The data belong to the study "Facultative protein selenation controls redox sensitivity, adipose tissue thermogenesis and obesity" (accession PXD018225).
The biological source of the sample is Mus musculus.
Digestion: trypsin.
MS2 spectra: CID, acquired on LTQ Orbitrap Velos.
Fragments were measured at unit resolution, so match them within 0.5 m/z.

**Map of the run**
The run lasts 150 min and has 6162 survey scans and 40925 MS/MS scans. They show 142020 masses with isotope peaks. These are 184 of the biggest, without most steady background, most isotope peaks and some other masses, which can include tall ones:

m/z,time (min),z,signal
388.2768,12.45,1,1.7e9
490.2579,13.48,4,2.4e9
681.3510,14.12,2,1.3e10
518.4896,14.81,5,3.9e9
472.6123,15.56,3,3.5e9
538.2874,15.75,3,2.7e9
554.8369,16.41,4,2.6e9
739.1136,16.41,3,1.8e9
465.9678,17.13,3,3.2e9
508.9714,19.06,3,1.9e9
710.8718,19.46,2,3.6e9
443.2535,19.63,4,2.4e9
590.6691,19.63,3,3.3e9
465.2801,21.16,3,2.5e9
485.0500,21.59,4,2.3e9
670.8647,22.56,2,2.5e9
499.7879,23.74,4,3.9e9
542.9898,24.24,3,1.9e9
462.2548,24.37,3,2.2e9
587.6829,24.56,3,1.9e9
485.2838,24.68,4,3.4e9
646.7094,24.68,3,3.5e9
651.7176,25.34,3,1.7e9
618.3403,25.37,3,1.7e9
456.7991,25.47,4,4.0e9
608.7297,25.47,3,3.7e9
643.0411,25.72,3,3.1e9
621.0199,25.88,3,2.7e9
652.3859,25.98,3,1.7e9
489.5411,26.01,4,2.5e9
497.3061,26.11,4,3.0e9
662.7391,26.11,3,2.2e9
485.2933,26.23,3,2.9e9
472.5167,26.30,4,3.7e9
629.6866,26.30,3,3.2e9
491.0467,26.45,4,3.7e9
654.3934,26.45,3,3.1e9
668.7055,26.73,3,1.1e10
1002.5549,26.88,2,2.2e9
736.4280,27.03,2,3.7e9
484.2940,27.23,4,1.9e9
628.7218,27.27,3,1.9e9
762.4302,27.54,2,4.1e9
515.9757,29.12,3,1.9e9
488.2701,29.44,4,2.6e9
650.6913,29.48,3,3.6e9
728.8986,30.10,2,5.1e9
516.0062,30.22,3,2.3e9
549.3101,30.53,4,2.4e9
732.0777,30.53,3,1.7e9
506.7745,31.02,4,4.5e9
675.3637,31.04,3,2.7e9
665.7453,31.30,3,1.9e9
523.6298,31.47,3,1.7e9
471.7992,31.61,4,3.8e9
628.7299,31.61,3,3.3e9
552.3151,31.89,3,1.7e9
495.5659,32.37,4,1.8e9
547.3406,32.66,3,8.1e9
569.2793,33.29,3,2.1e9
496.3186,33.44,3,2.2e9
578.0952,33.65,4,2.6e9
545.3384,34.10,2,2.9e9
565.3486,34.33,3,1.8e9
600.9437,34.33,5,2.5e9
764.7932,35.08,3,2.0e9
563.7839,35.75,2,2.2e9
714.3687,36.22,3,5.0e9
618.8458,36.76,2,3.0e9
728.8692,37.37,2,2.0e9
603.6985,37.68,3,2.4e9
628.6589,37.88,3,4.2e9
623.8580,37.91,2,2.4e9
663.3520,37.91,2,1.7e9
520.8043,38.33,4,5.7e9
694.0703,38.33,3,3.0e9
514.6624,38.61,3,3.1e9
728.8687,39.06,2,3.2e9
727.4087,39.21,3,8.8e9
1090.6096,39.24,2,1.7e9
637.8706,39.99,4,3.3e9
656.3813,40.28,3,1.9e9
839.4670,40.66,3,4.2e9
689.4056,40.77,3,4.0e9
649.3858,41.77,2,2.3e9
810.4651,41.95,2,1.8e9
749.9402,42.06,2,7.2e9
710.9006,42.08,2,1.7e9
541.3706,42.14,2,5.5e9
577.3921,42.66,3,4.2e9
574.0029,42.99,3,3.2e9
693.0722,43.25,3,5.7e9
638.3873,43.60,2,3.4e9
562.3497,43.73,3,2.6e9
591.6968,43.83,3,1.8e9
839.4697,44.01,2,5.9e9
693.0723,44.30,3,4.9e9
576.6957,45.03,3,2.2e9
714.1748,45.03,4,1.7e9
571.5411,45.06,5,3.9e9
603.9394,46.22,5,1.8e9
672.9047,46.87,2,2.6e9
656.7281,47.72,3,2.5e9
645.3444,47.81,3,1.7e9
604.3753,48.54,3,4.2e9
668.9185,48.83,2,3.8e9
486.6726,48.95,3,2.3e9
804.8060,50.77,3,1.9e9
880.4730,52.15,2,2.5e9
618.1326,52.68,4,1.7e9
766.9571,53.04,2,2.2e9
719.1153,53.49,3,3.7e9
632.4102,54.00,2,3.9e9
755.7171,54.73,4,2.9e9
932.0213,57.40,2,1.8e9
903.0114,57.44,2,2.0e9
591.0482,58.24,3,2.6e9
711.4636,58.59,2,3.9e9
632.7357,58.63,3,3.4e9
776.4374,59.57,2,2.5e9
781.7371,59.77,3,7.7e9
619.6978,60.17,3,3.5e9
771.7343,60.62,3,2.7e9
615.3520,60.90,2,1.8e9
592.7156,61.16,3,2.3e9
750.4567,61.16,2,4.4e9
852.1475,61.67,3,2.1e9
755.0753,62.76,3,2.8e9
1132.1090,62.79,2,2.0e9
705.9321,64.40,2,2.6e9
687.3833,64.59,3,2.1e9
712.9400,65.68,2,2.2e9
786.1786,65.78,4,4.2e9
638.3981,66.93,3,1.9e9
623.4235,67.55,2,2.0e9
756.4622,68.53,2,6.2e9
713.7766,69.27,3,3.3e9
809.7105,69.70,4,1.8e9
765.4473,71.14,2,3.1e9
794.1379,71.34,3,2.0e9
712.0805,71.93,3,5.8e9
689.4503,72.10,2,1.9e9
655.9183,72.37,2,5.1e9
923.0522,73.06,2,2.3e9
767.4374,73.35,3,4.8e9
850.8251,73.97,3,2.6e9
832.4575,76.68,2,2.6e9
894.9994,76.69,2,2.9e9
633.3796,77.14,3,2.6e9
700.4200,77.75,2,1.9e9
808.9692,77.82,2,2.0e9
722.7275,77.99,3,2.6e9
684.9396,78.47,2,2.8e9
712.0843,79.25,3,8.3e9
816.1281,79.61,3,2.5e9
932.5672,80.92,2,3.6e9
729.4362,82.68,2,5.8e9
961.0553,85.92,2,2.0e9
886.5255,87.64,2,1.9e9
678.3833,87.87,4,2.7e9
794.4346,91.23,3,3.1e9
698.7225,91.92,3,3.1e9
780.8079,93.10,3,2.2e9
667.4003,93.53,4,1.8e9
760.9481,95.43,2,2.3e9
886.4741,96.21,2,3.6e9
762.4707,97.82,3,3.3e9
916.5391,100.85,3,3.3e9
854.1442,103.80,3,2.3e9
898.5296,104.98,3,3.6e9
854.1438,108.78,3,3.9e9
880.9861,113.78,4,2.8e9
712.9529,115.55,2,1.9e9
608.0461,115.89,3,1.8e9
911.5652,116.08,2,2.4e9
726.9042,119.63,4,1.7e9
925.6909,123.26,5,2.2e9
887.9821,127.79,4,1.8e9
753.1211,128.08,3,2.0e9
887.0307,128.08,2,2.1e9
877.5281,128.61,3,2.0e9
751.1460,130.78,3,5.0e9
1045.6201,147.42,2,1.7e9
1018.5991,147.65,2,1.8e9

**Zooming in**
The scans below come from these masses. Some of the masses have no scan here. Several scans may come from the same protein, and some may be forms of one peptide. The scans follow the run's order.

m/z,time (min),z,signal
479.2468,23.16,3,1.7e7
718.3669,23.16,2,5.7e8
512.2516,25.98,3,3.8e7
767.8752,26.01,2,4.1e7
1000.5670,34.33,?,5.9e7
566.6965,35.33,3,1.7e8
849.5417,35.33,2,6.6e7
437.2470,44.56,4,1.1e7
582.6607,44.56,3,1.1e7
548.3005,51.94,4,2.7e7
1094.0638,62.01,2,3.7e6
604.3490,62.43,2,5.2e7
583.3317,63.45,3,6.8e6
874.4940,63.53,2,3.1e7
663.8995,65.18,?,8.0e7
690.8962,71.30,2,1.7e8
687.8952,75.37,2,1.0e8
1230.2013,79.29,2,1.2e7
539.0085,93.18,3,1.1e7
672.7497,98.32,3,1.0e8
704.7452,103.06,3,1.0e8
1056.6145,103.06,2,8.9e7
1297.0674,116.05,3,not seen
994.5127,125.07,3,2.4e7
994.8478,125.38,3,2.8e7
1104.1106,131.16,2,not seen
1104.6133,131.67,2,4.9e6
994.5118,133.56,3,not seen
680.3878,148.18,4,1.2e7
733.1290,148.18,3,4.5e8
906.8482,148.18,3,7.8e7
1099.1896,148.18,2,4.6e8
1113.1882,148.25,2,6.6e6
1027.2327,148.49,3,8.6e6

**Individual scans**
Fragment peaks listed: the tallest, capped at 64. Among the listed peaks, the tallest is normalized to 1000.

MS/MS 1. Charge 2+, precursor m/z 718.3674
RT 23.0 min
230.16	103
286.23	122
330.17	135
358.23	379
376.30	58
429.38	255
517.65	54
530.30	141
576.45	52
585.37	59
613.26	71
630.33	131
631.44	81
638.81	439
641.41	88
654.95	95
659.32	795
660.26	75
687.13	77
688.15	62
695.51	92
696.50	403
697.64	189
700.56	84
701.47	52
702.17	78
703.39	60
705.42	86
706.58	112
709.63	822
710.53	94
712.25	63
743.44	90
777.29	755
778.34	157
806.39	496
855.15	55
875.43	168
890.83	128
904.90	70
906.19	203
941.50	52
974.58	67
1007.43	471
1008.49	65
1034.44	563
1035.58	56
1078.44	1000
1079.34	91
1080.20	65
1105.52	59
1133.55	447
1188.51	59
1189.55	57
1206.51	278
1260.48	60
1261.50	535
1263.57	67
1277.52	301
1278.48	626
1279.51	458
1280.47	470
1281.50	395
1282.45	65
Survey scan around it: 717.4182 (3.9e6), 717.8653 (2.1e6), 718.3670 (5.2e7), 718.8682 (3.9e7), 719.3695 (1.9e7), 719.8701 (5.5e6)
Suggested sequence: [TMT6plex]-QATEFC[Nethylmaleimide]VQR - firm
Fragment ions: 630.33 -> y4; 777.29 -> y5; 1007.43 -> y7; 1078.44 -> y8; 358.23 -> b1; 429.38 -> b2; 530.30 -> b3; 659.32 -> b4; 806.39 -> b5; 1034.44 -> b6; 1133.55 -> b7; 1261.50 -> b8; 613.26 -> y4-17; 641.41 -> b4-18; 330.17 -> a1; 1105.52 -> a7; 709.63 -> precursor-18^2; 660.26 -> b4 isotope; 778.34 -> y5 isotope; 1008.49 -> y7 isotope; 1035.58 -> b6 isotope; 1079.34 -> y8 isotope

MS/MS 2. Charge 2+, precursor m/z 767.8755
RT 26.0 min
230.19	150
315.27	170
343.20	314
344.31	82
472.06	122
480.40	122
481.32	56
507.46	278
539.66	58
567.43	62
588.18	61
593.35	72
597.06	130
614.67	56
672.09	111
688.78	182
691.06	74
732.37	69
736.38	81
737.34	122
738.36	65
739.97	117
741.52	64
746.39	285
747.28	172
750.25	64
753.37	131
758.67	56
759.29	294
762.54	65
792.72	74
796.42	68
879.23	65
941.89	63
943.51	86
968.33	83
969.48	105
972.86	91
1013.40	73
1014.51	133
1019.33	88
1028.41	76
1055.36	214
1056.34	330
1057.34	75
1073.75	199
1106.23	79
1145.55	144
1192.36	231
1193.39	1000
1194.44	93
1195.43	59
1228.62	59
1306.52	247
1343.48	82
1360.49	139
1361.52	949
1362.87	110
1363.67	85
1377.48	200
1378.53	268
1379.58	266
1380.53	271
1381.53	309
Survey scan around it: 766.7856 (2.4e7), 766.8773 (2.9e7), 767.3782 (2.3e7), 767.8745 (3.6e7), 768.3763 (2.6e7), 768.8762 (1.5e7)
Suggested sequence: [TMT6plex]-IHSC[Nethylmaleimide]FAMTDR - firm
Fragment ions: 593.35 -> y5; 968.33 -> y7; 1055.36 -> y8; 1192.36 -> y9; 597.06 -> y9^2; 343.20 -> b1; 480.40 -> b2; 567.43 -> b3; 1013.40 -> b6; 507.46 -> b6^2; 1360.49 -> b9; 315.27 -> a1

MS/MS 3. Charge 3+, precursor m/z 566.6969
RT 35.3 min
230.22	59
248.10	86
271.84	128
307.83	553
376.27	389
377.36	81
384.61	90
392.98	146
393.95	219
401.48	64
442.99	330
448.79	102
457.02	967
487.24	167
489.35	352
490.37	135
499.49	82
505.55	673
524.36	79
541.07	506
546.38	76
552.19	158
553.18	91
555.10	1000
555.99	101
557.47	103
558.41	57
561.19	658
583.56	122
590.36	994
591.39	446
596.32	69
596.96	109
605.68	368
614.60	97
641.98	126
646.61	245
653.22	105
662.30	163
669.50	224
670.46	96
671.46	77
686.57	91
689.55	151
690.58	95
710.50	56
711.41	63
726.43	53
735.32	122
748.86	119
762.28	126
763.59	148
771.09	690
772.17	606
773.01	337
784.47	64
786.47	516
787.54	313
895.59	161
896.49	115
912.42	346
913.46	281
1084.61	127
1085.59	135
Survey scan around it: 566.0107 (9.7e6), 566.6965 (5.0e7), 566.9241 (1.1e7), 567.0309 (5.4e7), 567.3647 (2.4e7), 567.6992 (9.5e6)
Suggested sequence: [TMT6plex]-LRDLGQPVTLK[TMT6plex] - firm
Fragment ions: 376.27 -> y1; 489.35 -> y2; 590.36 -> y3; 689.55 -> y4; 786.47 -> y5; 393.95 -> y5^2; 1084.61 -> y8; 307.83 -> b3^2; 784.47 -> b5; 392.98 -> b5^2; 912.42 -> b6; 457.02 -> b6^2; 505.55 -> b7^2; 555.10 -> b8^2; 605.68 -> b9^2; 662.30 -> b10^2; 669.50 -> y10-18^2; 710.50 -> b4-17; 377.36 -> y1 isotope; 490.37 -> y2 isotope; 591.39 -> y3 isotope; 787.54 -> y5 isotope

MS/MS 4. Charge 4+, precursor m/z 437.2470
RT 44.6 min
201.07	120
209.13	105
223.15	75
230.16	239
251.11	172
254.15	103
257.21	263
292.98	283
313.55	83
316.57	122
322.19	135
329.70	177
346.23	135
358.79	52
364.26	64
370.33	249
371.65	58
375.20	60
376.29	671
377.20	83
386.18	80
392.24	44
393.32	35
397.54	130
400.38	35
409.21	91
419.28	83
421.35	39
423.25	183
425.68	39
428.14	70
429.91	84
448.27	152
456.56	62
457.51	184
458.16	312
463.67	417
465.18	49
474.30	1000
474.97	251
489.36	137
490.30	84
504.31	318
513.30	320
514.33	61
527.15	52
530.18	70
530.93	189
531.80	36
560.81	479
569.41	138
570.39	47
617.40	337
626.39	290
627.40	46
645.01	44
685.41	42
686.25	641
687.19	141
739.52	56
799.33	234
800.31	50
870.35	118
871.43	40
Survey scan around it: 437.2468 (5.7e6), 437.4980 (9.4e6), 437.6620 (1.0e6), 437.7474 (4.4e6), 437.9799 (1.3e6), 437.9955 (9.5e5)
Suggested sequence: [TMT6plex]-C[Nethylmaleimide]C[Nethylmaleimide]LAHLLHK[TMT6plex] - firm
Fragment ions: 376.29 -> y1; 513.30 -> y2; 257.21 -> y2^2; 626.39 -> y3; 739.52 -> y4; 370.33 -> y4^2; 292.98 -> y5^3; 474.30 -> y6^2; 530.93 -> y7^2; 645.01 -> y8^2; 458.16 -> b1; 686.25 -> b2; 799.33 -> b3; 870.35 -> b4; 504.31 -> b5^2; 560.81 -> b6^2; 617.40 -> b7^2; 377.20 -> y1 isotope; 514.33 -> y2 isotope; 627.40 -> y3 isotope; 687.19 -> b2 isotope; 800.31 -> b3 isotope; 871.43 -> b4 isotope

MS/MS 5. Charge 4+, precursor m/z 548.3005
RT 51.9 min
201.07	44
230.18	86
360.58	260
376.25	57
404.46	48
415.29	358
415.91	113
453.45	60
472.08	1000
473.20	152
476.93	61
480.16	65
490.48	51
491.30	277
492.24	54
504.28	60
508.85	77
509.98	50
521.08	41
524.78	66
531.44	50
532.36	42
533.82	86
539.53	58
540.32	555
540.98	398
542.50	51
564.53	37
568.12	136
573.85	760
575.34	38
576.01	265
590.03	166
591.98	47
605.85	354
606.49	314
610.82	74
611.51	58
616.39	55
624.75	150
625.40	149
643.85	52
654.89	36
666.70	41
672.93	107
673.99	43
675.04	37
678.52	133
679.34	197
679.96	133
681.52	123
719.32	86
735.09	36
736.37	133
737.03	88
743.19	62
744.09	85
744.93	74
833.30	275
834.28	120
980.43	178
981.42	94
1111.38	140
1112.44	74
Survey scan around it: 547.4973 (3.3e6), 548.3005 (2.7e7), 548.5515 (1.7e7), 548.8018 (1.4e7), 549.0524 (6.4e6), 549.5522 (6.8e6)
Suggested sequence: [TMT6plex]-GGFC[Nethylmaleimide]NFMHLK[TMT6plex]PISR - firm
Fragment ions: 472.08 -> y4; 415.29 -> y5^2; 540.32 -> y7^2; 605.85 -> y8^2; 679.34 -> y9^2; 736.37 -> y10^2; 719.32 -> b4; 833.30 -> b5; 980.43 -> b6; 1111.38 -> b7; 624.75 -> b8^2; 681.52 -> b9^2; 573.85 -> b10^3; 360.58 -> y7^3 or b4^2; 491.30 -> b3 or y10^3; 672.93 -> b13^3 or b9-17^2; 834.28 -> b5 isotope; 981.42 -> b6 isotope; 1112.44 -> b7 isotope

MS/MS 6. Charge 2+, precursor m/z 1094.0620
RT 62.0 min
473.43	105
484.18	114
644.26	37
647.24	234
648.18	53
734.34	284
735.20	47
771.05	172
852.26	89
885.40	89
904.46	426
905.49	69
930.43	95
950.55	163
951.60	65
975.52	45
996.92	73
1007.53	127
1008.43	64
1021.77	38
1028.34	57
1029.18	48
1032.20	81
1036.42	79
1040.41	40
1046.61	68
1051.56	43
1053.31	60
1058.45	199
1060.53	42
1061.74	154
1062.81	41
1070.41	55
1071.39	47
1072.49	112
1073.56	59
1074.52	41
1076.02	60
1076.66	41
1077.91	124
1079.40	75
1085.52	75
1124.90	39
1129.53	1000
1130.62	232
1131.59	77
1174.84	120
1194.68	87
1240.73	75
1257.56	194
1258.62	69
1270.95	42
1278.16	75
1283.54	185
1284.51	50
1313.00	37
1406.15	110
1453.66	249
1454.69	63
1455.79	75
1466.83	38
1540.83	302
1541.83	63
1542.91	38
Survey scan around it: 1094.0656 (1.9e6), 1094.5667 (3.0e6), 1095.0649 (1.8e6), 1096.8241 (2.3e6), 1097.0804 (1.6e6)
Suggested sequence: [Acetyl]-MNPVYSPVQPGAPYGNPK[TMT6plex] - firm
Fragment ions: 473.43 -> y2; 644.26 -> y4; 904.46 -> y6; 975.52 -> y7; 1129.53 -> y9; 1257.56 -> y10; 1453.66 -> y12; 1540.83 -> y13; 771.05 -> y13^2; 950.55 -> y16^2; 1007.53 -> y17^2; 484.18 -> b4; 647.24 -> b5; 734.34 -> b6; 930.43 -> b8; 1058.45 -> b9; 1283.54 -> b12; 1040.41 -> b9-18; 648.18 -> b5 isotope; 735.20 -> b6 isotope; 905.49 -> y6 isotope; 1130.62 -> y9 isotope; 1258.62 -> y10 isotope; 1284.51 -> b12 isotope; 1454.69 -> y12 isotope; 1541.83 -> y13 isotope

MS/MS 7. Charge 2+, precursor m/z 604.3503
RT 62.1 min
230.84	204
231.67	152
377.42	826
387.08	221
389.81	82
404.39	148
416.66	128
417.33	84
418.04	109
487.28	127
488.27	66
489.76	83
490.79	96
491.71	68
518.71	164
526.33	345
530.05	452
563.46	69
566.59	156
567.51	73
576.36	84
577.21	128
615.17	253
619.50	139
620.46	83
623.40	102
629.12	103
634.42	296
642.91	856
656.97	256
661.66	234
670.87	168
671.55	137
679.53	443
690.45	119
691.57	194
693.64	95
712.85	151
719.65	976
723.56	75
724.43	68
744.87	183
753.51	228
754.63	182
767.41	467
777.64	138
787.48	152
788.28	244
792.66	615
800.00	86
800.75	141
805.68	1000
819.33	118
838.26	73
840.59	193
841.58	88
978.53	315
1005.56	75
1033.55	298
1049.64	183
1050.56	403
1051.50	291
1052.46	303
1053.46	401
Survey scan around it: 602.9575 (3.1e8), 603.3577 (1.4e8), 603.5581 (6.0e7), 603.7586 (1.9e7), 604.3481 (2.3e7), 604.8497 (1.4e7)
Suggested sequence: [TMT6plex]-WLLYPMR - good
Fragment ions: 566.59 -> y4; 679.53 -> y5; 792.66 -> y6; 416.66 -> b1; 805.68 -> b4; 1033.55 -> b6; 567.51 -> y4 isotope

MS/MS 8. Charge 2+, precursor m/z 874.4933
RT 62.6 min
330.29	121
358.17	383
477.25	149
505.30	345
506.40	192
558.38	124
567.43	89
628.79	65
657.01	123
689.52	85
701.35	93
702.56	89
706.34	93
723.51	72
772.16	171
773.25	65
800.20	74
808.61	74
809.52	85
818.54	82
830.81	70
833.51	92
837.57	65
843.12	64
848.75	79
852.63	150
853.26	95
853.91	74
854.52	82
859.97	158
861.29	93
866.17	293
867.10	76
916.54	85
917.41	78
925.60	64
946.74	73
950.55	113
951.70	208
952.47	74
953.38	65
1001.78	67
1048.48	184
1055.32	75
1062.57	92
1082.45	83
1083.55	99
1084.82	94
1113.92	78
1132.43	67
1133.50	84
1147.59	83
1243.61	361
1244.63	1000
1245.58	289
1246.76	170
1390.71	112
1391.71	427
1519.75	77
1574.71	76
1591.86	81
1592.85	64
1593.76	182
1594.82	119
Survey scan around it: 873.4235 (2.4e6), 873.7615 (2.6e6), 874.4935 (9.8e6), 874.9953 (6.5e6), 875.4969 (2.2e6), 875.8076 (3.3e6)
Suggested sequence: [TMT6plex]-QFPVMTQAISQIR - firm
Fragment ions: 916.54 -> y8; 1243.61 -> y11; 1390.71 -> y12; 358.17 -> b1; 505.30 -> b2; 701.35 -> b4; 1132.43 -> b8; 330.29 -> a1; 477.25 -> a2

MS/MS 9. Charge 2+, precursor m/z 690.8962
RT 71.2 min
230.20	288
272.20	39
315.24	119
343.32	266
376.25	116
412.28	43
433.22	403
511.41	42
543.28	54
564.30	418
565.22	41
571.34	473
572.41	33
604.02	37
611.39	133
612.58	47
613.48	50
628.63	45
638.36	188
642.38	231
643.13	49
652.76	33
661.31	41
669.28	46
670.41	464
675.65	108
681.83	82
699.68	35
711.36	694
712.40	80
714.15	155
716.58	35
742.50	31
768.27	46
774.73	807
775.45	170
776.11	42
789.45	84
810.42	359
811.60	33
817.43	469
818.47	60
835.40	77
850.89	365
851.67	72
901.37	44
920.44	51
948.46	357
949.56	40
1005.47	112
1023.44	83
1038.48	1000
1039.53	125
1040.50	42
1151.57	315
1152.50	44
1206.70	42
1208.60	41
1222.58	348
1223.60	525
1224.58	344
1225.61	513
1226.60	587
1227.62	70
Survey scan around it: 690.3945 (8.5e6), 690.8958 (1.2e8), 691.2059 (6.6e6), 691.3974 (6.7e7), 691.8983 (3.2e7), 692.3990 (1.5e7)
Suggested sequence: [TMT6plex]-LC[Nethylmaleimide]VFMGK[TMT6plex] - firm
Fragment ions: 376.25 -> y1; 433.22 -> y2; 564.30 -> y3; 711.36 -> y4; 810.42 -> y5; 1038.48 -> y6; 343.32 -> b1; 571.34 -> b2; 670.41 -> b3; 817.43 -> b4; 948.46 -> b5; 1005.47 -> b6; 315.24 -> a1; 543.28 -> a2; 642.38 -> a3; 789.45 -> a4; 920.44 -> a5; 681.83 -> precursor-18^2; 565.22 -> y3 isotope; 572.41 -> b2 isotope; 712.40 -> y4 isotope; 811.60 -> y5 isotope; 818.47 -> b4 isotope; 949.56 -> b5 isotope; 1039.53 -> y6 isotope

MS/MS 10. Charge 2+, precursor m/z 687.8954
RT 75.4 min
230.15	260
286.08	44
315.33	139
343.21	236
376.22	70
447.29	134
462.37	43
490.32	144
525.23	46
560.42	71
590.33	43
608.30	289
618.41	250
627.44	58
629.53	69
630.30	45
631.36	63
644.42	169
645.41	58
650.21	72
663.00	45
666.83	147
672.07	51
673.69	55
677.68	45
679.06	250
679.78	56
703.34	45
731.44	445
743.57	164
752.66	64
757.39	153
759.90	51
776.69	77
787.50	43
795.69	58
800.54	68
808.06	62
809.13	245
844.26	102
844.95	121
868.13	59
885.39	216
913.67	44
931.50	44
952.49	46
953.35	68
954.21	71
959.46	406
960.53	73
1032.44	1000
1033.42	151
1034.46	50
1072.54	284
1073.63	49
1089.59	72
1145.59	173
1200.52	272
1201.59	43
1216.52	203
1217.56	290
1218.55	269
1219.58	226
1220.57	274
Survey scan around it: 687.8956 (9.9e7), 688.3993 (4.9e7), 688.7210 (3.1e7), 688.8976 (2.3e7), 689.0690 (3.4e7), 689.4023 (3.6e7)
Suggested sequence: [TMT6plex]-IFQLC[Nethylmaleimide]LQR - firm
Fragment ions: 644.42 -> y4; 757.39 -> y5; 885.39 -> y6; 1032.44 -> y7; 343.21 -> b1; 490.32 -> b2; 618.41 -> b3; 731.44 -> b4; 959.46 -> b5; 1072.54 -> b6; 1200.52 -> b7; 286.08 -> y2-17; 315.33 -> a1; 462.37 -> a2; 590.33 -> a3; 931.50 -> a5; 679.06 -> precursor-18^2; 645.41 -> y4 isotope; 960.53 -> b5 isotope; 1033.42 -> y7 isotope; 1073.63 -> b6 isotope; 1201.59 -> b7 isotope

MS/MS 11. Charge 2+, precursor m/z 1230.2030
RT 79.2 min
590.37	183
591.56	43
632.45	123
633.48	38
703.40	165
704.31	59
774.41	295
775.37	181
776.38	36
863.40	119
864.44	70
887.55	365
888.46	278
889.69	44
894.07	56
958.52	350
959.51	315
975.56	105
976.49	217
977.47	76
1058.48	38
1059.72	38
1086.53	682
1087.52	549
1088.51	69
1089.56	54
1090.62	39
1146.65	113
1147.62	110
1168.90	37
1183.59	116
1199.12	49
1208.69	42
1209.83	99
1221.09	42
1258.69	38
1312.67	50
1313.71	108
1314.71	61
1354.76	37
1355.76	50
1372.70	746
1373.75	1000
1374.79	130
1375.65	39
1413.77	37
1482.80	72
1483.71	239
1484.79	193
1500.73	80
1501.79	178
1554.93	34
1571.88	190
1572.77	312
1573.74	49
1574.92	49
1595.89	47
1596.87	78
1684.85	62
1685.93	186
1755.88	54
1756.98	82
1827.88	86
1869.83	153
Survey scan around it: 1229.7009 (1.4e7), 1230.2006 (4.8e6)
Suggested sequence: [TMT6plex]-SVSEAALAQPEGLLGTDTLK[TMT6plex] selected as M+1 - firm
Fragment ions: 590.37 -> y3; 863.40 -> y6; 976.49 -> y7; 1146.65 -> y9; 1372.70 -> y11; 1500.73 -> y12; 1571.88 -> y13; 1684.85 -> y14; 1755.88 -> y15; 632.45 -> b4; 703.40 -> b5; 774.41 -> b6; 887.55 -> b7; 958.52 -> b8; 1086.53 -> b9; 1183.59 -> b10; 1312.67 -> b11; 1595.89 -> b14; 1258.69 -> y10-17; 1354.76 -> y11-18; 1355.76 -> y11-17; 1483.71 -> y12-17; 1554.93 -> y13-17; 1058.48 -> a9; 591.56 -> y3 isotope; 633.48 -> b4 isotope; 704.31 -> b5 isotope; 775.37 -> b6 isotope; 864.44 -> y6 isotope; 977.47 -> y7 isotope; 1087.52 -> b9 isotope; 1484.79 -> y12-17 isotope

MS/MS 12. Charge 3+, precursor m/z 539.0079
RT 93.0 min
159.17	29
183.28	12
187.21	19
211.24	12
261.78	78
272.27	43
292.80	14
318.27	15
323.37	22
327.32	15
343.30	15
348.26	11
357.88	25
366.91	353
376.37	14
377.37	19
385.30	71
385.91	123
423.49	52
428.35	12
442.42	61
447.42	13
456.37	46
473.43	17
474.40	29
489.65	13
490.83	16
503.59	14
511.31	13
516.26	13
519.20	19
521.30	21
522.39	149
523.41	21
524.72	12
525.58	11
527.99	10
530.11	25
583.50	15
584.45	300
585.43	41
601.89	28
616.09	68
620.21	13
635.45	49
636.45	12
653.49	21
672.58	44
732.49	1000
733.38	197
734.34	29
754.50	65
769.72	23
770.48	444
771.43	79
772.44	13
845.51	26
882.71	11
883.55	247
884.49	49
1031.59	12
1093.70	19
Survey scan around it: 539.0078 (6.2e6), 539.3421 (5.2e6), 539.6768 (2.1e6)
Suggested sequence: [TMT6plex]-LIQWLPLHLPR - firm
Fragment ions: 272.27 -> y2; 385.30 -> y3; 522.39 -> y4; 261.78 -> y4^2; 635.45 -> y5; 732.49 -> y6; 366.91 -> y6^2; 845.51 -> y7; 423.49 -> y7^2; 456.37 -> b2; 584.45 -> b3; 770.48 -> b4; 385.91 -> b4^2; 883.55 -> b5; 442.42 -> b5^2; 1093.70 -> b7; 616.09 -> b8^2; 672.58 -> b9^2; 159.17 -> imm. W; 523.41 -> y4 isotope; 585.43 -> b3 isotope; 636.45 -> y5 isotope; 733.38 -> y6 isotope; 771.43 -> b4 isotope; 884.49 -> b5 isotope

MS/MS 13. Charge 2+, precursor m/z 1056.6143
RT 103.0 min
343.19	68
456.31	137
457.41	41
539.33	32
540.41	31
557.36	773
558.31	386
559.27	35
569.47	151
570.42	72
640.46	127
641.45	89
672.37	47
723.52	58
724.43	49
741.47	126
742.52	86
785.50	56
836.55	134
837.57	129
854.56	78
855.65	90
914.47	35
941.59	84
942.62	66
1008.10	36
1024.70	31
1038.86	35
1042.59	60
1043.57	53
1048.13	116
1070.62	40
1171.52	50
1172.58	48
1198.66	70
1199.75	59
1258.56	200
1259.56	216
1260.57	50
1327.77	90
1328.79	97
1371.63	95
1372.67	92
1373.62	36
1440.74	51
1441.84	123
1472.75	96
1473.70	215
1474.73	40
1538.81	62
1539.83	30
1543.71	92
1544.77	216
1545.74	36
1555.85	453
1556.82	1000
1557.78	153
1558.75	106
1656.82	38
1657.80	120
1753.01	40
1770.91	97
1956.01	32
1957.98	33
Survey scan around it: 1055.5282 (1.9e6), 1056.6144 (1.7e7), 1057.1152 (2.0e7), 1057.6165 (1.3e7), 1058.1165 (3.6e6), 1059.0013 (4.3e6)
Suggested sequence: [TMT6plex]-LLLATISEQELDPVSVR - firm
Fragment ions: 557.36 -> y5; 672.37 -> y6; 785.50 -> y7; 914.47 -> y8; 1171.52 -> y10; 1258.56 -> y11; 1371.63 -> y12; 1472.75 -> y13; 1543.71 -> y14; 1656.82 -> y15; 456.31 -> b2; 569.47 -> b3; 640.46 -> b4; 741.47 -> b5; 854.56 -> b6; 941.59 -> b7; 1070.62 -> b8; 1198.66 -> b9; 1327.77 -> b10; 1440.74 -> b11; 1555.85 -> b12; 539.33 -> y5-18; 1753.01 -> y16-17; 723.52 -> b5-18; 836.55 -> b6-18; 1538.81 -> b12-17; 457.41 -> b2 isotope; 570.42 -> b3 isotope; 1199.75 -> b9 isotope; 1372.67 -> y12 isotope; 1539.83 -> b12-17 isotope

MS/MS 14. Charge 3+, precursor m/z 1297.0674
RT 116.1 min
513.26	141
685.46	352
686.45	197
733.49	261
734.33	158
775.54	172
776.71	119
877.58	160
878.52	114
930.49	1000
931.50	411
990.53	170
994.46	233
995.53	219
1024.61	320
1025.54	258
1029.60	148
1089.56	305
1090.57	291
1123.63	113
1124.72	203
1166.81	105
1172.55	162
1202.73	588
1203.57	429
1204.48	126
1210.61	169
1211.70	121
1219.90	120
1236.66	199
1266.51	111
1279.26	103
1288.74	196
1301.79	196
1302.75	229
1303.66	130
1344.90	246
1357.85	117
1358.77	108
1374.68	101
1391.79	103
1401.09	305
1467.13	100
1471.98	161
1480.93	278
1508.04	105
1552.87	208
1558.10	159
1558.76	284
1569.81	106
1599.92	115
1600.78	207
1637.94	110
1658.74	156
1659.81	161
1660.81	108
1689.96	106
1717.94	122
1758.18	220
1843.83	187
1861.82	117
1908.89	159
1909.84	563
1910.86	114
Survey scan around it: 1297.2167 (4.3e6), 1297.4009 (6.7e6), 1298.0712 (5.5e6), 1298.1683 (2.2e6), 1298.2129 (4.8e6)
Suggested sequence: [TMT6plex]-AVIFDTGGVLVPSPGTVAVGWEVQNHVPSGTIVK[TMT6plex] - good
Fragment ions: 930.49 -> y7; 1029.60 -> y8; 1166.81 -> y9; 1401.09 -> y25^2; 1558.10 -> y29^2; 513.26 -> b3; 775.54 -> b5; 990.53 -> b8; 1089.56 -> b9; 1301.79 -> b11; 1600.78 -> b30^2; 1202.73 -> b10 or y21^2; 1391.79 -> y11-17 or y25-18^2; 931.50 -> y7 isotope

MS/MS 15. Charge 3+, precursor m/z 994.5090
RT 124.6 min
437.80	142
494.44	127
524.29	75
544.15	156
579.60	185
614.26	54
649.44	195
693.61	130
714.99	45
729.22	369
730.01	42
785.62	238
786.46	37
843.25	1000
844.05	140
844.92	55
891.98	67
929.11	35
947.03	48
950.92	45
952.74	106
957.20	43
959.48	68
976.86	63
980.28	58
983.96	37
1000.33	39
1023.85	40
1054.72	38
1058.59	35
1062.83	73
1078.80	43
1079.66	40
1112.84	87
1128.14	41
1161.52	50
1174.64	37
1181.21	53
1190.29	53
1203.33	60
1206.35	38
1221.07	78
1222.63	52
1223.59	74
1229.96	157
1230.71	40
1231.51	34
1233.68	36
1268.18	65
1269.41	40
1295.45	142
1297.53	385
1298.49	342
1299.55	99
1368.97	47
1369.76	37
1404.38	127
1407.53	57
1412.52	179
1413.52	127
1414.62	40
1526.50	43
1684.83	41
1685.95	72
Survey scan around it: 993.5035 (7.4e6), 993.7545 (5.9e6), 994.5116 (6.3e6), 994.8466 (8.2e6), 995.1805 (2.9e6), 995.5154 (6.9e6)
Suggested sequence: [TMT6plex]-TLPPVHLVAC[Nethylmaleimide]ALDPM[Oxidation]LDDSVMFAR - fair; or [TMT6plex]-TLPPVHLVAC[Nethylmaleimide]ALDPMLDDSVM[Oxidation]FAR - speculative
Fragment ions for the leading candidate: 524.29 -> y4; 1297.53 -> y11; 649.44 -> y11^2; 1412.52 -> y12; 1054.72 -> y18^2; 437.80 -> b6^2; 494.44 -> b7^2; 544.15 -> b8^2; 579.60 -> b9^2; 693.61 -> b10^2; 729.22 -> b11^2; 785.62 -> b12^2; 1684.83 -> b13; 843.25 -> b13^2; 1229.96 -> b20^2; 1295.45 -> b21^2; 1404.38 -> b23^2; 1298.49 -> y11 isotope; 1413.52 -> y12 isotope

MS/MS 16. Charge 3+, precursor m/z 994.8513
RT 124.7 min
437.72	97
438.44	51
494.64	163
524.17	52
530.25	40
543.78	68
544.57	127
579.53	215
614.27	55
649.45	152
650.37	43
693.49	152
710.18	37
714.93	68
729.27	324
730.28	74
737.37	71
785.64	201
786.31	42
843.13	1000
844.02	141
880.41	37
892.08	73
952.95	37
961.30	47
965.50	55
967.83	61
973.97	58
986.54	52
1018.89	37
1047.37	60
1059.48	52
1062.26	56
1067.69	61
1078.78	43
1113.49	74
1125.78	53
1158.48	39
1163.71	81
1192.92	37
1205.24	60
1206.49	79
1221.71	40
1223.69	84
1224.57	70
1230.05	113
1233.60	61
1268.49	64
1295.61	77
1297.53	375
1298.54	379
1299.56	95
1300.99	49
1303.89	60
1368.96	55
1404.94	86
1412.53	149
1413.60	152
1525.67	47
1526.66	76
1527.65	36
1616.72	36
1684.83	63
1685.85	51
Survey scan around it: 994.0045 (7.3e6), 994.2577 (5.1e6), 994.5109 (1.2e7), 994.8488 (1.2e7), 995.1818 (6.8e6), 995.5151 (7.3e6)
Suggested sequence: [TMT6plex]-TLPPVHLVAC[Nethylmaleimide]ALDPM[Oxidation]LDDSVMFAR selected as M+1 - fair; or [TMT6plex]-TLPPVHLVAC[Nethylmaleimide]ALDP[Oxidation]MLDDSVMFAR selected as M+1 - speculative
Fragment ions for the leading candidate: 524.17 -> y4; 1297.53 -> y11; 649.45 -> y11^2; 1412.53 -> y12; 1525.67 -> y13; 737.37 -> b5; 437.72 -> b6^2; 494.64 -> b7^2; 579.53 -> b9^2; 693.49 -> b10^2; 729.27 -> b11^2; 785.64 -> b12^2; 1684.83 -> b13; 843.13 -> b13^2; 1230.05 -> b20^2; 1368.96 -> b22^2; 1163.71 -> y20-18^2; 1298.54 -> y11 isotope; 1413.60 -> y12 isotope; 1685.85 -> b13 isotope

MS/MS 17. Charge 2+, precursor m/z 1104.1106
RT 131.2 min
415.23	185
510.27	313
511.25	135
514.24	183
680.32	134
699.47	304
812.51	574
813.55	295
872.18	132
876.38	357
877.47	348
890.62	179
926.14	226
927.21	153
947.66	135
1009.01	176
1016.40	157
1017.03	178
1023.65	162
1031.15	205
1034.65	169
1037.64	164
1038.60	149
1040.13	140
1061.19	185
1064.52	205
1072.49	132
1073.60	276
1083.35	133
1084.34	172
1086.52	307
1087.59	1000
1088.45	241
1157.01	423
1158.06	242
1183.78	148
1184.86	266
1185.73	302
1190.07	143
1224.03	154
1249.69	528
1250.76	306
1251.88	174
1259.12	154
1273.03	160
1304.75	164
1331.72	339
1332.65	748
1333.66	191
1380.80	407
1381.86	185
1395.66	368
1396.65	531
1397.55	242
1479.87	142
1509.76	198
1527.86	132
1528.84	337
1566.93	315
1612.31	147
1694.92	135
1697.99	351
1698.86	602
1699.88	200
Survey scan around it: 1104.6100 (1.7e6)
Suggested sequence: [TMT6plex]-IINELPQFFPVGLPQHE - good
Fragment ions: 510.27 -> y4; 680.32 -> y6; 876.38 -> y8; 1023.65 -> y9; 1395.66 -> y12; 699.47 -> b4; 812.51 -> b5; 1037.64 -> b7; 1331.72 -> b9; 1527.86 -> b11; 1697.99 -> b13; 1566.93 -> b12-18; 511.25 -> y4 isotope; 813.55 -> b5 isotope

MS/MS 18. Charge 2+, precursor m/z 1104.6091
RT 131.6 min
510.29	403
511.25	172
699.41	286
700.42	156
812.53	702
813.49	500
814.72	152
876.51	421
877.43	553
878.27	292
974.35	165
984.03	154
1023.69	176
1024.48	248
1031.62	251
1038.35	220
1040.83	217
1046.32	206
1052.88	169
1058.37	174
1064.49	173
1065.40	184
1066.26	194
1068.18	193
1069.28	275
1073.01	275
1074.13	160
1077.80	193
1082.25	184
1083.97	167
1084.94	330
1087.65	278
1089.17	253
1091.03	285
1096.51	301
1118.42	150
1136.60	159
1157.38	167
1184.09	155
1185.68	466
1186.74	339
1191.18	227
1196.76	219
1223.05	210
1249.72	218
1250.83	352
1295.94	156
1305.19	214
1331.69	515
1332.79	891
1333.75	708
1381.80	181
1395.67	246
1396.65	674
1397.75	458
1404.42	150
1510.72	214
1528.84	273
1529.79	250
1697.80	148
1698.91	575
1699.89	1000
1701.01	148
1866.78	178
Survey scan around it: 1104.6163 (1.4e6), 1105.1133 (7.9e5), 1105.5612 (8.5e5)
Suggested sequence: [TMT6plex]-IINELPQ[Deamidated]FFPVGLPQHE - speculative; or [TMT6plex]-IIN[Deamidated]ELPQFFPVGLPQHE - speculative
Fragment ions for the leading candidate: 510.29 -> y4; 876.51 -> y8; 1396.65 -> y12; 877.43 -> y15^2; 699.41 -> b4; 812.53 -> b5; 1185.68 -> b8; 1332.79 -> b9; 1528.84 -> b11; 1698.91 -> b13; 1096.51 -> precursor-17^2; 511.25 -> y4 isotope; 700.42 -> b4 isotope; 1186.74 -> b8 isotope; 1333.75 -> b9 isotope; 1397.75 -> y12 isotope; 1529.79 -> b11 isotope

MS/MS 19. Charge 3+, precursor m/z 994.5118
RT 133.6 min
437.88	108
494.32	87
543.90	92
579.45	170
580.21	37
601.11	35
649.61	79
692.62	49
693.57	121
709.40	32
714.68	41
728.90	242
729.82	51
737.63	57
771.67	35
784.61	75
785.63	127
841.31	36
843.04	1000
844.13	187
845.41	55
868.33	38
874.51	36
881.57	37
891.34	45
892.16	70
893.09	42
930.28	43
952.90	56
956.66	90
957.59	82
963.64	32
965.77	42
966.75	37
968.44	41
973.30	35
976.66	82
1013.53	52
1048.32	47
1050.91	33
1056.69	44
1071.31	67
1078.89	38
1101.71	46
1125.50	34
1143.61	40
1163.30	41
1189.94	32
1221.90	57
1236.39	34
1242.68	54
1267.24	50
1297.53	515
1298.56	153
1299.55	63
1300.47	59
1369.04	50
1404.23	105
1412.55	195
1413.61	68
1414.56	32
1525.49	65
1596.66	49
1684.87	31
Suggested sequence: [TMT6plex]-TLPPVHLVAC[Nethylmaleimide]ALDPMLDDSVM[Oxidation]FAR - firm
Fragment ions: 841.31 -> y7; 1297.53 -> y11; 1412.55 -> y12; 1596.66 -> y14; 874.51 -> b6; 437.88 -> b6^2; 494.32 -> b7^2; 543.90 -> b8^2; 579.45 -> b9^2; 693.57 -> b10^2; 728.90 -> b11^2; 785.63 -> b12^2; 1684.87 -> b13; 843.04 -> b13^2; 1013.53 -> b16^2; 1071.31 -> b17^2; 1404.23 -> b23^2; 956.66 -> y8 or b15^2; 1298.56 -> y11 isotope; 1413.61 -> y12 isotope

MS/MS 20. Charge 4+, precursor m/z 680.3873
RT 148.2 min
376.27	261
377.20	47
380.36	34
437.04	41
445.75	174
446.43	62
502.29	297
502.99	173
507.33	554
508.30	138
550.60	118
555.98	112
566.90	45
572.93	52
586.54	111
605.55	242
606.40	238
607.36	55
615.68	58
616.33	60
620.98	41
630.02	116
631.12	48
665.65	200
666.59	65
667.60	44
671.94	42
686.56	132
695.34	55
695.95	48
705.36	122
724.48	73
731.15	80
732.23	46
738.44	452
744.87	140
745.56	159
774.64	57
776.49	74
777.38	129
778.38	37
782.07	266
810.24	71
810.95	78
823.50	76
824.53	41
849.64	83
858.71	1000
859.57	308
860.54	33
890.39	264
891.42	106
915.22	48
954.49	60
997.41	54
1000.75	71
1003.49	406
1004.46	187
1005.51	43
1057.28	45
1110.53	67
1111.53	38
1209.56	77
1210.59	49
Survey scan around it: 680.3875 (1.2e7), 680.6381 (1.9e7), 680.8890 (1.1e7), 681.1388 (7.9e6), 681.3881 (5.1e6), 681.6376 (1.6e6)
Suggested sequence: [TMT6plex]-MSANSGLLPASMVMPLLGLVMK[TMT6plex] - firm
Fragment ions: 376.27 -> y1; 507.33 -> y2; 606.40 -> y3; 776.49 -> y5; 550.60 -> y8^2; 665.65 -> y10^2; 731.15 -> y11^2; 774.64 -> y12^2; 858.71 -> y14^2; 915.22 -> y15^2; 777.38 -> b6; 890.39 -> b7; 1003.49 -> b8; 586.54 -> b10^2; 630.02 -> b11^2; 695.34 -> b12^2; 744.87 -> b13^2; 849.64 -> y14-18^2; 686.56 -> b12-18^2; 445.75 -> b7^2 or y6^2; 377.20 -> y1 isotope; 508.30 -> y2 isotope; 607.36 -> y3 isotope; 778.38 -> b6 isotope; 891.42 -> b7 isotope; 1004.46 -> b8 isotope

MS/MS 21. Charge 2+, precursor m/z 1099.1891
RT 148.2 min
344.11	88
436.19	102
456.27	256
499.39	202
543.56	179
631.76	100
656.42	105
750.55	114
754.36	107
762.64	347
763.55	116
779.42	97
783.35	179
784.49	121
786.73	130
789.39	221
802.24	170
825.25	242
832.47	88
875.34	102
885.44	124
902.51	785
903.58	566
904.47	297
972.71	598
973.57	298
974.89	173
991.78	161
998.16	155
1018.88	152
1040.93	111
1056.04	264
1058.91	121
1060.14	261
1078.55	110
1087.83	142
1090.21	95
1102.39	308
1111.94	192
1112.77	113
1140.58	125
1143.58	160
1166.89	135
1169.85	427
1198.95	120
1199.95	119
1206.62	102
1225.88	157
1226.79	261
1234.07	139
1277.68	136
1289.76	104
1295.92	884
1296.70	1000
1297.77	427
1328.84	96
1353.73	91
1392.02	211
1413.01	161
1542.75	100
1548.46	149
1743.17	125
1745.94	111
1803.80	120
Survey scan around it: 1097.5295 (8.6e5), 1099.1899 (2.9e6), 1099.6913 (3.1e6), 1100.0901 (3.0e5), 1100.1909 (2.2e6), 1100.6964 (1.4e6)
Suggested sequence: [TMT6plex]-LLSLMDPLLPLSVLSK[TMT6plex] - firm
Fragment ions: 762.64 -> y5; 972.71 -> y7; 1198.95 -> y9; 1295.92 -> y10; 456.27 -> b2; 656.42 -> b4; 902.51 -> b6; 1225.88 -> b9; 543.56 -> b3 or y8^2; 1090.21 -> precursor-18^2; 763.55 -> y5 isotope; 903.58 -> b6 isotope; 973.57 -> y7 isotope

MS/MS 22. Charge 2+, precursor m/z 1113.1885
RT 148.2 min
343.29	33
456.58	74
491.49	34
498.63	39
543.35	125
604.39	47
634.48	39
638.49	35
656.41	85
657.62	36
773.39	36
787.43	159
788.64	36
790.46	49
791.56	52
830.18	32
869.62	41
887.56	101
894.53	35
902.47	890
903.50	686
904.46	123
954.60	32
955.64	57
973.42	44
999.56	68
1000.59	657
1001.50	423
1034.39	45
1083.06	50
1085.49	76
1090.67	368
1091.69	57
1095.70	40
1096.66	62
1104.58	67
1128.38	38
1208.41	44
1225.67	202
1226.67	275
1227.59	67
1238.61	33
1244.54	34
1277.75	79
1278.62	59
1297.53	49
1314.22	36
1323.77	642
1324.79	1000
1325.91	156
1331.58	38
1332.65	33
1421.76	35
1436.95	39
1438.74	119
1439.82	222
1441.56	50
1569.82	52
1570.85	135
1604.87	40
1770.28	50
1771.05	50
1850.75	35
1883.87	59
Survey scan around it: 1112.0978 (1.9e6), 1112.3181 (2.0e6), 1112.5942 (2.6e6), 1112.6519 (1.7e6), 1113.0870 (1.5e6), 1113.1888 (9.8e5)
Relative to scan 21, the neutral mass is about 28.00 Da heavier. Recurring here: that scan's b4, b6 and b9. Shifted by that mass: that scan's y5 to 790.46, y7 to 1000.59, y9 to 1226.67, y10 to 1323.77.
Suggested sequence: [TMT6plex]-LLSLMDPLLPLSVLS[Formyl]K[TMT6plex] - good
Fragment ions: 604.39 -> y3; 790.46 -> y5; 1000.59 -> y7; 1226.67 -> y9; 1323.77 -> y10; 1438.74 -> y11; 1569.82 -> y12; 343.29 -> b1; 543.35 -> b3; 656.41 -> b4; 787.43 -> b5; 902.47 -> b6; 999.56 -> b7; 1225.67 -> b9; 773.39 -> y5-17; 1095.70 -> y8-18; 1096.66 -> y8-17; 1421.76 -> y11-17; 638.49 -> b4-18; 1604.87 -> b13-17; 1001.50 -> y7 isotope; 1227.59 -> y9 isotope

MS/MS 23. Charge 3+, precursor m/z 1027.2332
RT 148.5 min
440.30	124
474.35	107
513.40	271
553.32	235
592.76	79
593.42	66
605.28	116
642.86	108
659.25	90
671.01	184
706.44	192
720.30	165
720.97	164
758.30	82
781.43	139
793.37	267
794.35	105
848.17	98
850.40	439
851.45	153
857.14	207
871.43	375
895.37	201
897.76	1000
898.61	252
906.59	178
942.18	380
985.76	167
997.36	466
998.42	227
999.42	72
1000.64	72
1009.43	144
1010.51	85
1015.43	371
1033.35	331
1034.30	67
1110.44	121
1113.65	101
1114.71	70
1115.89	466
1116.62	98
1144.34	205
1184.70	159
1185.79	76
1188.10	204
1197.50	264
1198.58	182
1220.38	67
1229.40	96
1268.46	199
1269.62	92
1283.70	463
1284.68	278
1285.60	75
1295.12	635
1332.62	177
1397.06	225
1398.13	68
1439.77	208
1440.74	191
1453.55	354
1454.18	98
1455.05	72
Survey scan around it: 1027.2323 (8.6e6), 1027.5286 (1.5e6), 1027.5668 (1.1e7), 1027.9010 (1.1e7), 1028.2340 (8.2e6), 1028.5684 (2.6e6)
Suggested sequence: [TMT6plex]-ALVPYAGVLAVGVGDTVASIFGSTMGEIR - firm
Fragment ions: 474.35 -> y4; 605.28 -> y5; 706.44 -> y6; 793.37 -> y7; 850.40 -> y8; 997.36 -> y9; 1110.44 -> y10; 1197.50 -> y11; 1268.46 -> y12; 513.40 -> b3; 1113.65 -> b9; 1184.70 -> b10; 592.76 -> b10^2; 1283.70 -> b11; 1439.77 -> b13; 857.14 -> b16^2; 906.59 -> b17^2; 942.18 -> b18^2; 985.76 -> b19^2; 1115.89 -> b21^2; 1144.34 -> b22^2; 1188.10 -> b23^2; 1332.62 -> b26^2; 1397.06 -> b27^2; 1453.55 -> b28^2; 848.17 -> b16-18^2; 897.76 -> b17-18^2; 1033.35 -> b20-18^2; 794.35 -> y7 isotope; 851.45 -> y8 isotope; 998.42 -> y9 isotope; 1114.71 -> b9 isotope; 1185.79 -> b10 isotope; 1198.58 -> y11 isotope; 1269.62 -> y12 isotope; 1284.68 -> b11 isotope; 1440.74 -> b13 isotope

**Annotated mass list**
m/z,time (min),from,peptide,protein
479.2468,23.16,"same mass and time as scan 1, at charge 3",[TMT6plex]-QATEFC[Nethylmaleimide]VQR,Lipe
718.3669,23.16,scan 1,[TMT6plex]-QATEFC[Nethylmaleimide]VQR,Lipe
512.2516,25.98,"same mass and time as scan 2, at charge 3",[TMT6plex]-IHSC[Nethylmaleimide]FAMTDR,a variant or close relative of Acad10
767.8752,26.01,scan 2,[TMT6plex]-IHSC[Nethylmaleimide]FAMTDR,a variant or close relative of Acad10
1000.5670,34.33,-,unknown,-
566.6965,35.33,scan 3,[TMT6plex]-LRDLGQPVTLK[TMT6plex],Lipe
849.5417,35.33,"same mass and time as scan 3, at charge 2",[TMT6plex]-LRDLGQPVTLK[TMT6plex],Lipe
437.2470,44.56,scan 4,[TMT6plex]-C[Nethylmaleimide]C[Nethylmaleimide]LAHLLHK[TMT6plex],Lipe
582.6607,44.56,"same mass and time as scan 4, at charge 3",[TMT6plex]-C[Nethylmaleimide]C[Nethylmaleimide]LAHLLHK[TMT6plex],Lipe
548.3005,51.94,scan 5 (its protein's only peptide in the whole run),[TMT6plex]-GGFC[Nethylmaleimide]NFMHLK[TMT6plex]PISR,U2af1 (rests on one peptide)
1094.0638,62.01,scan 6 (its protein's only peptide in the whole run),[Acetyl]-MNPVYSPVQPGAPYGNPK[TMT6plex],Fam168a (rests on one peptide)
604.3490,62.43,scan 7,[TMT6plex]-WLLYPMR,Itga7
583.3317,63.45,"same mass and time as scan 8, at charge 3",[TMT6plex]-QFPVMTQAISQIR,Acad10
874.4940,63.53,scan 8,[TMT6plex]-QFPVMTQAISQIR,Acad10
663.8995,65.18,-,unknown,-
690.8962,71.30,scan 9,[TMT6plex]-LC[Nethylmaleimide]VFMGK[TMT6plex],Acad10
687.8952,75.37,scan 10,[TMT6plex]-IFQLC[Nethylmaleimide]LQR,Acad10
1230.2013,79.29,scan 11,[TMT6plex]-SVSEAALAQPEGLLGTDTLK[TMT6plex] selected as M+1,Lipe
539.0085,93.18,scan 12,[TMT6plex]-LIQWLPLHLPR,Acad10
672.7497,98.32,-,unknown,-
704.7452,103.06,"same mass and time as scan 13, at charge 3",[TMT6plex]-LLLATISEQELDPVSVR,Itga7
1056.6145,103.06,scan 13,[TMT6plex]-LLLATISEQELDPVSVR,Itga7
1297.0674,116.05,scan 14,[TMT6plex]-AVIFDTGGVLVPSPGTVAVGWEVQNHVPSGTIVK[TMT6plex],Acad10
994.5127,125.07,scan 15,[TMT6plex]-TLPPVHLVAC[Nethylmaleimide]ALDPM[Oxidation]LDDSVMFAR (site uncertain),Lipe
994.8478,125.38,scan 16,[TMT6plex]-TLPPVHLVAC[Nethylmaleimide]ALDPM[Oxidation]LDDSVMFAR selected as M+1 (site uncertain),Lipe
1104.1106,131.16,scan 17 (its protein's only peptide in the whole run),[TMT6plex]-IINELPQFFPVGLPQHE,Rpa3 (rests on one peptide)
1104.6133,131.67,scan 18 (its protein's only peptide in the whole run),[TMT6plex]-IINELPQ[Deamidated]FFPVGLPQHE (only a guess),"Rpa3, if the peptide is right (rests on one peptide)"
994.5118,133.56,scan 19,[TMT6plex]-TLPPVHLVAC[Nethylmaleimide]ALDPMLDDSVM[Oxidation]FAR,Lipe
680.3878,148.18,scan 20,[TMT6plex]-MSANSGLLPASMVMPLLGLVMK[TMT6plex],Dolk
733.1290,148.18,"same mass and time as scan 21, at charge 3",[TMT6plex]-LLSLMDPLLPLSVLSK[TMT6plex],Lipe
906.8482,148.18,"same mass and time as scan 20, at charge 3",[TMT6plex]-MSANSGLLPASMVMPLLGLVMK[TMT6plex],Dolk
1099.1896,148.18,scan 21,[TMT6plex]-LLSLMDPLLPLSVLSK[TMT6plex],Lipe
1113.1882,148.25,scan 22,[TMT6plex]-LLSLMDPLLPLSVLS[Formyl]K[TMT6plex],Lipe
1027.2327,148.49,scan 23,[TMT6plex]-ALVPYAGVLAVGVGDTVASIFGSTMGEIR,Dolk

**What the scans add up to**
- Scans 1, 3, 4, 11, 15, 16, 19, 21 and 22: 6 peptides of Hormone-sensitive lipase (Lipe, P54310). These scans cover residues 81-89, 465-480, 557-576, 682-705, 707-717 and 738-746 of its 759 residues.
- Scans 2, 8, 9, 10, 12 and 14: 6 peptides of Acyl-CoA dehydrogenase family member 10 (Acad10, Q8K370) or of its close relatives.
- Scans 7 and 13: 2 peptides of Integrin alpha-7 (Itga7, Q61738). These scans cover residues 826-842 and 918-924 of its 1179 residues.
- Scans 20 and 23: 2 peptides of Dolichol kinase (Dolk, Q8R2Y3). These scans cover residues 73-94 and 433-461 of its 534 residues.